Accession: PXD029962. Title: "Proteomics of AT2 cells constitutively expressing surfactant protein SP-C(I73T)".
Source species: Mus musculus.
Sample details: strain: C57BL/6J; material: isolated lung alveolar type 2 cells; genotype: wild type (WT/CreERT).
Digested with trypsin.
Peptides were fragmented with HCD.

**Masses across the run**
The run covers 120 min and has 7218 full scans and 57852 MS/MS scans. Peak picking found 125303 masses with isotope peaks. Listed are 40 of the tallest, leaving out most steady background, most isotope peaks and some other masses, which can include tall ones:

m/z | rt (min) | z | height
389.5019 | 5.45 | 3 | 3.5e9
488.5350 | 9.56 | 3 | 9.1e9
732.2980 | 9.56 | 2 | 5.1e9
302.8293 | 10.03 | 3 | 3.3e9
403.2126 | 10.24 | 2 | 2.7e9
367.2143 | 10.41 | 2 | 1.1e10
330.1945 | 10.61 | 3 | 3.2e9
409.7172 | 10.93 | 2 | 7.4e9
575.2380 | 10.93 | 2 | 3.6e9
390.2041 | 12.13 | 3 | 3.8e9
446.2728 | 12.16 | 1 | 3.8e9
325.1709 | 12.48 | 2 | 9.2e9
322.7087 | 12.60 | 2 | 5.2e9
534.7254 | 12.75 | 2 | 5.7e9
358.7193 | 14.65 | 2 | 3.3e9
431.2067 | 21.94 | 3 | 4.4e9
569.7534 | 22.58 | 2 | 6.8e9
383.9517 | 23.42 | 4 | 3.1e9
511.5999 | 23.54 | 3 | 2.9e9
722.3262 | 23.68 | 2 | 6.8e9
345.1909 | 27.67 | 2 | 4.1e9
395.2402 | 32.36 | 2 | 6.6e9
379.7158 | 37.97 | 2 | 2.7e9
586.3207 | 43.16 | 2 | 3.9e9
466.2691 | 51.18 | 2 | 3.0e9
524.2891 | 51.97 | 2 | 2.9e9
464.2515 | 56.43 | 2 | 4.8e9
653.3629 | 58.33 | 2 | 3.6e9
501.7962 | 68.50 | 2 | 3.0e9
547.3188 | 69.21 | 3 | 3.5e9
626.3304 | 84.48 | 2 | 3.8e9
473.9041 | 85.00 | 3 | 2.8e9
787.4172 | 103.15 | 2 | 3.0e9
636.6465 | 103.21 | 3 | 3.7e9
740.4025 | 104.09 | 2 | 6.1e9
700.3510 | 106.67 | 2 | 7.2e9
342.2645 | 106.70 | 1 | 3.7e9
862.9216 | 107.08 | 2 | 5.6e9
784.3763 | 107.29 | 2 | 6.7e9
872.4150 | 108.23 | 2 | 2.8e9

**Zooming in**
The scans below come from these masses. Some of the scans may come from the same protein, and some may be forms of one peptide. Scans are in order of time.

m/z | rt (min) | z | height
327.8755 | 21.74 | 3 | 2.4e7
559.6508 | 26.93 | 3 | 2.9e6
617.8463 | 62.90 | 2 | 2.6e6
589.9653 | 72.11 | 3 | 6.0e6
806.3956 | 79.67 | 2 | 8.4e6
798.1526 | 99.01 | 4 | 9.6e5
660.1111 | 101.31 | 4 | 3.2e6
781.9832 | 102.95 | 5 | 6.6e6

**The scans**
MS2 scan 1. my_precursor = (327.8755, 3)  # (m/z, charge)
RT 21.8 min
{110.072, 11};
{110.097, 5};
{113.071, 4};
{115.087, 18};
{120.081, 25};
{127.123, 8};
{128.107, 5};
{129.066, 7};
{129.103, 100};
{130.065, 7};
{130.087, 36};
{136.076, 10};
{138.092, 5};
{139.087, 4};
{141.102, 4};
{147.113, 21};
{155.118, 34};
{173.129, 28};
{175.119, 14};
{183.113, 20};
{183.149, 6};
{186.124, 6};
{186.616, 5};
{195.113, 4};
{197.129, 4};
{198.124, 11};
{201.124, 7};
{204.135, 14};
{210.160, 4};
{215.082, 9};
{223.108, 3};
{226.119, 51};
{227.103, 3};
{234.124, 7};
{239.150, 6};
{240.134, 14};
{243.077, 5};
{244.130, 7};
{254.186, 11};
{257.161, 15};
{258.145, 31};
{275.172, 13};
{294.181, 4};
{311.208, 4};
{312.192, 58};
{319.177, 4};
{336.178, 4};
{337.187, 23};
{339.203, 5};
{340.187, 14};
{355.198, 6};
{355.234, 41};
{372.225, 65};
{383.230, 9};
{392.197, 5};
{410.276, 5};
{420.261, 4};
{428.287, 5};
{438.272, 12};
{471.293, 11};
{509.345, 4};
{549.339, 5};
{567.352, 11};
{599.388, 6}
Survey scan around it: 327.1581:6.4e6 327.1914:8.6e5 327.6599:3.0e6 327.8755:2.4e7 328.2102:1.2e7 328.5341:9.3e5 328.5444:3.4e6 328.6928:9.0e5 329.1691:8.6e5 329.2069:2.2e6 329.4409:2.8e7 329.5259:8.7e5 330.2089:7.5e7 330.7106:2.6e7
Explained peaks: 129.103 is y1-H2O; 130.087 is y1-NH3; 138.092 is y2^2+; 147.113 is y1; 155.118 is a2; 183.113 is b2; 186.616 is y3^2+; 257.161 is y2-H2O; 258.145 is y2-NH3; 275.172 is y2; 355.198 is y3-NH3; 355.234 is a4; 372.225 is y3; 383.230 is b4; 428.287 is int. VTVK; 471.293 is y4; 599.388 is y5
Likeliest peptide: T[-18.0106]VTVKVPQK
Probability correct: 45%
Alternatives: TVT[-18.0106]VKVPQK (confidence 40%)

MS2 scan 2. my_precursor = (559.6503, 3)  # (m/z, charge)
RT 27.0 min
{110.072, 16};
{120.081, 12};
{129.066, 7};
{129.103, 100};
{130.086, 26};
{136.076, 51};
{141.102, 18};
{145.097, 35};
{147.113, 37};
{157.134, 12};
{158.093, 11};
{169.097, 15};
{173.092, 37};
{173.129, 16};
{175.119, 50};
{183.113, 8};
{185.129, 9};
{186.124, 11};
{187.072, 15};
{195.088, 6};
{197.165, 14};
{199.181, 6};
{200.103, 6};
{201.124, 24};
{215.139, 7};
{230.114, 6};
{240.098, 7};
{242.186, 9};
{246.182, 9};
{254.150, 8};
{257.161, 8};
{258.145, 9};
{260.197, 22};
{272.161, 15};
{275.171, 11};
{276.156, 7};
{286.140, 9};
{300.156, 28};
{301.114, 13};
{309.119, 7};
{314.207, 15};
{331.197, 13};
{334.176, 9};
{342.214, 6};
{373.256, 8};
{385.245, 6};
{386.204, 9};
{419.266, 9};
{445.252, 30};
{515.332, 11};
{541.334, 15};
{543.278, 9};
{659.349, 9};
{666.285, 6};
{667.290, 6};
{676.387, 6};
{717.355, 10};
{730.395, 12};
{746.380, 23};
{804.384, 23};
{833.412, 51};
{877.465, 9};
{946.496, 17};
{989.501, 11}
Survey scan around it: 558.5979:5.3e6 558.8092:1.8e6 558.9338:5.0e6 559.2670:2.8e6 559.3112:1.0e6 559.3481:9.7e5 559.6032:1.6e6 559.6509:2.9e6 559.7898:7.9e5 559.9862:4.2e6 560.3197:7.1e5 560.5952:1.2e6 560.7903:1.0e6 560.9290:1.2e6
Explained peaks: 129.103 is y1-H2O; 130.086 is y1-NH3; 136.076 is immonium Y; 147.113 is y1; 201.124 is y2-NH3; 242.186 is b2; 257.161 is y3-H2O; 258.145 is y3-NH3; 275.171 is y3; 334.176 is int. LGY; 386.204 is y4-H2O; 543.278 is y10-NH3^2+; 717.355 is y7; 730.395 is b13^2+; 804.384 is y8; 989.501 is y9
Likeliest peptide: KILGYIK[+57.0215]SGQQEGAK
Probability correct: 85%

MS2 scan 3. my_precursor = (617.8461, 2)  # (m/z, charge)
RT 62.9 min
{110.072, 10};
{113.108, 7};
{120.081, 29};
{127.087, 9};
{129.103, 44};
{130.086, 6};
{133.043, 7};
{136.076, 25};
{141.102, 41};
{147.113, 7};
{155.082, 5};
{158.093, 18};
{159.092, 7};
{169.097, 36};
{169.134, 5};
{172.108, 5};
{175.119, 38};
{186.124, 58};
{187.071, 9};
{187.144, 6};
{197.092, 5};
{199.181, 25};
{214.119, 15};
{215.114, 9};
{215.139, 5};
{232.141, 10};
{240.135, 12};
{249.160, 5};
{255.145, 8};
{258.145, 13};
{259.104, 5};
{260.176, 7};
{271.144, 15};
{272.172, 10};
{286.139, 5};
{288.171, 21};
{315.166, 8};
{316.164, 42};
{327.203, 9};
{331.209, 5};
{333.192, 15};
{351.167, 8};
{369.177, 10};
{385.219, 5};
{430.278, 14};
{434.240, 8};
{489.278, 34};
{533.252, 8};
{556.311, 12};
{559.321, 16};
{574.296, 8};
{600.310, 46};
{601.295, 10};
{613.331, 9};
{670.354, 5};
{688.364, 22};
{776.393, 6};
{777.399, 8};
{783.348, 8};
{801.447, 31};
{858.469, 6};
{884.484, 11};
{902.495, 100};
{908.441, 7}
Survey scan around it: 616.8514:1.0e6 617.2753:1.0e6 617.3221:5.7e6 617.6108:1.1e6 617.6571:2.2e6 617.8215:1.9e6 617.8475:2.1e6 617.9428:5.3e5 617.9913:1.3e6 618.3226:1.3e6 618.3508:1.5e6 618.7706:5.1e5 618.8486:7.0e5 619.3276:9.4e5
Explained peaks: 120.081 is immonium F; 158.093 is y1-NH3; 175.119 is y1; 215.114 is y2-NH3; 232.141 is y2; 316.164 is b2-NH3; 331.209 is y3; 333.192 is b2; 430.278 is y4; 434.240 is b3; 559.321 is y5; 670.354 is y6-H2O; 688.364 is y6; 801.447 is y7; 884.484 is y8-H2O; 902.495 is y8
Likeliest peptide: FK[+57.0215]TIEEVVGR
Probability correct: 50%
Alternatives: [+57.0215]-FKTIEEVVGR (confidence 25%)

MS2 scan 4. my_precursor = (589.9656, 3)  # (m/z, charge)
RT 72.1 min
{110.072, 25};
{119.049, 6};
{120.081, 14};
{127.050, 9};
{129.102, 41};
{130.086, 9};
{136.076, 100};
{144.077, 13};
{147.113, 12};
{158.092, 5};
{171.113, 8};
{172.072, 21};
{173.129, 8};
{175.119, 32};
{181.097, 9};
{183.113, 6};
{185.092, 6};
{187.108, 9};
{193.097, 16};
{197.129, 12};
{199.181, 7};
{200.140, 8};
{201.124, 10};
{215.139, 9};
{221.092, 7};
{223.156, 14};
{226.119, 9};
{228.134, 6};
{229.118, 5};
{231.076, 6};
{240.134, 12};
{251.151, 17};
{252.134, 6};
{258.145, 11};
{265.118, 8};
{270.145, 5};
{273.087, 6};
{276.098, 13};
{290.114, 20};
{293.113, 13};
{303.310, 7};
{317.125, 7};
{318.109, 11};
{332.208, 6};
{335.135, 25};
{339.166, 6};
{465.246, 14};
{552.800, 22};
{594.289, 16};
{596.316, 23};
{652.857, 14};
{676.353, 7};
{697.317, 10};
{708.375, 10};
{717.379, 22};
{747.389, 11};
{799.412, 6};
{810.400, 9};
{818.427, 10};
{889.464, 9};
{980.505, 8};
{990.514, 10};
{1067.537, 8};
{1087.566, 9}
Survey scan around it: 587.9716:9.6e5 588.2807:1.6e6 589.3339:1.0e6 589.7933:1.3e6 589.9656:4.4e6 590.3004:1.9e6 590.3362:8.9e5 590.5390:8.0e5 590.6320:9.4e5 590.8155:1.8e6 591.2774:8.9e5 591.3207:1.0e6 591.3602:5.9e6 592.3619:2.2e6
Explained peaks: 120.081 is immonium F; 136.076 is immonium Y; 144.077 is a2; 158.092 is y1-NH3; 172.072 is b2; 175.119 is y1; 185.092 is int. SP; 193.097 is int. GY-CO; 221.092 is int. GY; 252.134 is int. PTA-H2O; 265.118 is int. YE-CO; 270.145 is int. PTA; 293.113 is int. YE; 317.125 is b3-H2O; 318.109 is b3-NH3; 335.135 is b3; 552.800 is y10^2+; 596.316 is y11^2+; 652.857 is y12^2+; 676.353 is y5-NH3; 708.375 is y13-H2O^2+; 717.379 is y13^2+; 747.389 is y6-NH3; 818.427 is y7-NH3; 889.464 is y8-NH3; 990.514 is y9-NH3; 1087.566 is y10-NH3
Likeliest peptide: NGYELSPTAAANFTRR
Probability correct: 90%
Probable second peptide in the scan: ISGLIYEETR, charge 2, m/z 590.82; its peaks: 201.124 is b2; 258.145 is b3; 697.317 is y5; 810.400 is y6; 980.505 is y8; 1067.537 is y9

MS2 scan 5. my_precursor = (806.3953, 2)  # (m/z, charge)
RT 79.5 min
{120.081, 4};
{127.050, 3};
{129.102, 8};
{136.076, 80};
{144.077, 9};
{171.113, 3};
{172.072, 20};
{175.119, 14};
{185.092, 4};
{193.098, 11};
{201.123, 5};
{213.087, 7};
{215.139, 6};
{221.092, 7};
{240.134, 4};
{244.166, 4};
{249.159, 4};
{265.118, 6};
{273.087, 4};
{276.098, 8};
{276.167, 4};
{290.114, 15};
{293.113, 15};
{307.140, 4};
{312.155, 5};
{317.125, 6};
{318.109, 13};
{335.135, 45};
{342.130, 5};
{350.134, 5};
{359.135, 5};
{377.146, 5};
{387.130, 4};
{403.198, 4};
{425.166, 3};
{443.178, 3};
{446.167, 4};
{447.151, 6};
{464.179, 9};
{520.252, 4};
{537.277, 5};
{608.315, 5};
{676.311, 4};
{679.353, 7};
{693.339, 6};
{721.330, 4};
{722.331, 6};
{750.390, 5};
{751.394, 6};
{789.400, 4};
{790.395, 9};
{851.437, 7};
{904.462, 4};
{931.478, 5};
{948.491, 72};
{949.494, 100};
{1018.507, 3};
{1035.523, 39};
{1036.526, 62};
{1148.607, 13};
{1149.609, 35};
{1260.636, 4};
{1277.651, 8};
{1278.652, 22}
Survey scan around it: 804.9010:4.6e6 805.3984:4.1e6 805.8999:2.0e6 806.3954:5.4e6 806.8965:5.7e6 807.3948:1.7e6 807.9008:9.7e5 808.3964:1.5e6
Against scan 4, the neutral mass is about 156.10 Da lighter. Recurring here: that scan's b2, b3 and y1.
Explained peaks: 120.081 is immonium F; 136.076 is immonium Y; 144.077 is a2; 172.072 is b2; 175.119 is y1; 185.092 is int. SP; 193.098 is int. GY-CO; 201.123 is int. LS; 221.092 is int. GY; 265.118 is int. YE-CO; 276.167 is y2; 293.113 is int. YE; 307.140 is a3; 317.125 is b3-H2O; 318.109 is b3-NH3; 335.135 is b3; 350.134 is int. GYE; 446.167 is b4-H2O; 447.151 is b4-NH3; 464.179 is b4; 520.252 is y4-NH3; 537.277 is y4; 608.315 is y5; 679.353 is y6; 750.390 is y7; 851.437 is y8; 948.491 is y9; 1035.523 is y10; 1148.607 is y11; 1277.651 is y12
Likeliest peptide: NGYELSPTAAANFTR
Probability correct: 99%

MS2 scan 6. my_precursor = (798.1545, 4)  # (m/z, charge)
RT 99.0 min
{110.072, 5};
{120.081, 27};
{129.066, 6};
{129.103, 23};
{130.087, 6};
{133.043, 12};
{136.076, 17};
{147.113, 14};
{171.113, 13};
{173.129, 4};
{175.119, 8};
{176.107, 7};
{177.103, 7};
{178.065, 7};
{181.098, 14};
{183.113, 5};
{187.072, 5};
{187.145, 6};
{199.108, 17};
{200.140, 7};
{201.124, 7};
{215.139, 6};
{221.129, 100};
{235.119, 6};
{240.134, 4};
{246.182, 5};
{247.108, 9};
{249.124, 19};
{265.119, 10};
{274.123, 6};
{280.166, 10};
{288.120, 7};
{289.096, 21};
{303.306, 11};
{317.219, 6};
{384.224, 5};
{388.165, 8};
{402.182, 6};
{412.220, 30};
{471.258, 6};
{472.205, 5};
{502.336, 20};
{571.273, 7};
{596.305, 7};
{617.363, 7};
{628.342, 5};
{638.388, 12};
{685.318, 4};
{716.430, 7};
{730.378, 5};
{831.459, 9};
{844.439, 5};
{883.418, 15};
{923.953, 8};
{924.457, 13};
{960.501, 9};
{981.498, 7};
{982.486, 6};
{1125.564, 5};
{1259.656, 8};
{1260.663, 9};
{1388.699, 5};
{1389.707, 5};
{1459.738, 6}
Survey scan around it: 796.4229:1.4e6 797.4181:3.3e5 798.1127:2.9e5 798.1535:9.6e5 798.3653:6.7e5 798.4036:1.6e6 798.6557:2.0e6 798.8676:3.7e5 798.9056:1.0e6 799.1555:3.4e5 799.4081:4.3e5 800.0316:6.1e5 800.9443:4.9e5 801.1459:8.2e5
Explained peaks: 120.081 is immonium F; 129.103 is y1-H2O; 130.087 is y1-NH3; 133.043 is immonium C(cam); 147.113 is y1; 221.129 is a2; 246.182 is y2; 249.124 is b2; 288.120 is int. TGE; 317.219 is y3; 388.165 is int. C[+57.0215]QV; 402.182 is int. IC[+57.0215]Q; 412.220 is int. PTVN; 471.258 is int. VDK[+57.0215]A; 472.205 is int. PSTGE; 502.336 is y4; 571.273 is int. PSTGEV; 596.305 is int. PTVNPS; 617.363 is y5; 716.430 is y6; 730.378 is y13^2+; 831.459 is y7; 923.953 is y16^2+; 924.457 is y16^2+ isotope; 960.501 is y8; 1259.656 is y11; 1260.663 is y11 isotope; 1388.699 is y12; 1389.707 is y12 isotope; 1459.738 is y13
Likeliest peptide: TFPTVNPSTGEVIC[+57.0215]QVAEGNKEDVDK[+57.0215]AVK
Probability correct: 40%

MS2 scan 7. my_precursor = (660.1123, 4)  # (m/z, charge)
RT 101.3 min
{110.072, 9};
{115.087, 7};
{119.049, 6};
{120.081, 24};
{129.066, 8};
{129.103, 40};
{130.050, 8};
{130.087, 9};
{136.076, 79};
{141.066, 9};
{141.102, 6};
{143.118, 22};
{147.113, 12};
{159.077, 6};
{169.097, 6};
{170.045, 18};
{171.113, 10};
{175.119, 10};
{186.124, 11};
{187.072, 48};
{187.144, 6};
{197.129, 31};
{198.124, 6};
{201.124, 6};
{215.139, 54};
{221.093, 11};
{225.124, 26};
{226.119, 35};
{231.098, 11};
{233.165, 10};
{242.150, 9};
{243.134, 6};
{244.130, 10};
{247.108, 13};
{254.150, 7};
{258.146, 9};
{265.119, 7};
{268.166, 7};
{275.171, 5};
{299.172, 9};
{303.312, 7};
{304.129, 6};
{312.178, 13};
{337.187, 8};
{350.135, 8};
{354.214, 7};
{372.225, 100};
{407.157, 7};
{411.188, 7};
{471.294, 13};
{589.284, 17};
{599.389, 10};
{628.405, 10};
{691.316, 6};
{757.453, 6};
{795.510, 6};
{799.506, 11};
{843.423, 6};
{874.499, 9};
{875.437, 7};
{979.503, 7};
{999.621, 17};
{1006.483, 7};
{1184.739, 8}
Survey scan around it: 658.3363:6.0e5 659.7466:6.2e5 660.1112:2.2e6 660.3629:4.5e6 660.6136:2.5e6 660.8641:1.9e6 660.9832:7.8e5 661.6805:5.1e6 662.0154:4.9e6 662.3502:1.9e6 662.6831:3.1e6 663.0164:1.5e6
Explained peaks: 129.103 is y1-H2O; 130.087 is y1-NH3; 136.076 is immonium Y; 143.118 is int. LG-CO; 147.113 is y1; 159.077 is int. GE-CO; 171.113 is int. LG; 187.072 is int. GE; 197.129 is int. VP; 198.124 is int. PQ-CO; 201.124 is int. TV; 215.139 is a2; 221.093 is int. YG; 225.124 is b2-H2O; 226.119 is int. PQ; 231.098 is int. TE; 242.150 is int. LQ; 243.134 is b2; 247.108 is int. YT-H2O; 258.146 is y2-NH3; 265.119 is int. YT; 275.171 is y2; 299.172 is int. GLQ; 350.135 is int. GEY; 354.214 is y3-H2O; 372.225 is y3; 407.157 is int. GEYG; 411.188 is b4-H2O; 471.294 is y4; 599.389 is y5; 757.453 is y13^2+; 799.506 is y7; 874.499 is y15^2+; 999.621 is y9; 1184.739 is y10
Likeliest peptide: ELGEYGLQAYTEVK[+57.0215]TVTVKVPQK
Probability correct: 90%

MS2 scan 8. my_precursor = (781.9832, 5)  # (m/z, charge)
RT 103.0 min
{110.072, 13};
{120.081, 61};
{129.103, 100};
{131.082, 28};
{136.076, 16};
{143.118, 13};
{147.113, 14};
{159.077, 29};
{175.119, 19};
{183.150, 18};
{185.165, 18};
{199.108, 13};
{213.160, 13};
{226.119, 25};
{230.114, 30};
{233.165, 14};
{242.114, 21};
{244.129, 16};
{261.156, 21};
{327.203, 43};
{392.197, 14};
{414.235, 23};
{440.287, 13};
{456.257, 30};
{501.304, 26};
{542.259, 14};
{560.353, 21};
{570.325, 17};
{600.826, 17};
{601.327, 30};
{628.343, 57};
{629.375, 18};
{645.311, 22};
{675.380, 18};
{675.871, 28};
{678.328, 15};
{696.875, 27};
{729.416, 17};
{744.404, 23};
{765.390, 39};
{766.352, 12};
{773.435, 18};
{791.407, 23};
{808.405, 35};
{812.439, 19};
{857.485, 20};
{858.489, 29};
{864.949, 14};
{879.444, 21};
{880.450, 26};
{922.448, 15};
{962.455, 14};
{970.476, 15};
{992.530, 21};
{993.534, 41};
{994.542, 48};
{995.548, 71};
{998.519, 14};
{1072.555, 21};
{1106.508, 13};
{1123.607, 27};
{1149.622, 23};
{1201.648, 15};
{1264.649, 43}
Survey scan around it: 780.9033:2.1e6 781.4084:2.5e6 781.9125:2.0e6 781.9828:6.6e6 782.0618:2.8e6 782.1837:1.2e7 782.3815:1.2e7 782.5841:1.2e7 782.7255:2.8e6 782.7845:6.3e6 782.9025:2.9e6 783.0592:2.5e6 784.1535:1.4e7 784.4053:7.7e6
Explained peaks: 110.072 is immonium H; 120.081 is immonium F; 129.103 is y1-H2O; 131.082 is a2; 147.113 is y1; 159.077 is b2; 226.119 is int. AAT-H2O; 230.114 is b3; 244.129 is int. AAT; 542.259 is b7-H2O; 560.353 is y5; 645.311 is int. PAPNHQ; 675.380 is y6; 678.328 is y11^2+; 808.405 is y13^2+; 812.439 is y7; 864.949 is y14^2+; 879.444 is b18-H2O^2+; 998.519 is y8
Likeliest peptide: SAAATSAVPAPNHQPEVFC[+57.0215]NQIFINNEWHDAVSRK
Probability correct: 90%

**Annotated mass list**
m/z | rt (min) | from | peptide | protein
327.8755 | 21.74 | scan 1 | T[-18.0106]VTVKVPQK (site uncertain) | Aldh2
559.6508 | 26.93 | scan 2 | KILGYIK[+57.0215]SGQQEGAK | Aldh2
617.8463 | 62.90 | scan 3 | FK[+57.0215]TIEEVVGR (uncertain) | Aldh2, if the peptide is right
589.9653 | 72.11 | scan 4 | NGYELSPTAAANFTRR | Psmb2
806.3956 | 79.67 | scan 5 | NGYELSPTAAANFTR | Psmb2
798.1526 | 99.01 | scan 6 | TFPTVNPSTGEVIC[+57.0215]QVAEGNKEDVDK[+57.0215]AVK (only a guess) | Aldh2, if the peptide is right
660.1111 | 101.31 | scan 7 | ELGEYGLQAYTEVK[+57.0215]TVTVKVPQK | Aldh2
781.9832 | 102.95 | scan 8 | SAAATSAVPAPNHQPEVFC[+57.0215]NQIFINNEWHDAVSRK | Aldh2

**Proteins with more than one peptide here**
- Scans 1, 2, 7 and 8: 4 peptides of Aldehyde dehydrogenase, mitochondrial (Aldh2, P47738). These scans cover residues 20-54, 371-385 and 495-517 of its 519 residues. Scans 3 and 6 may belong here too.
- Scans 4 and 5: 2 peptides of Proteasome subunit beta type-2 (Psmb2, Q9R1P3). These scans cover residues 71-86 of its 201 residues.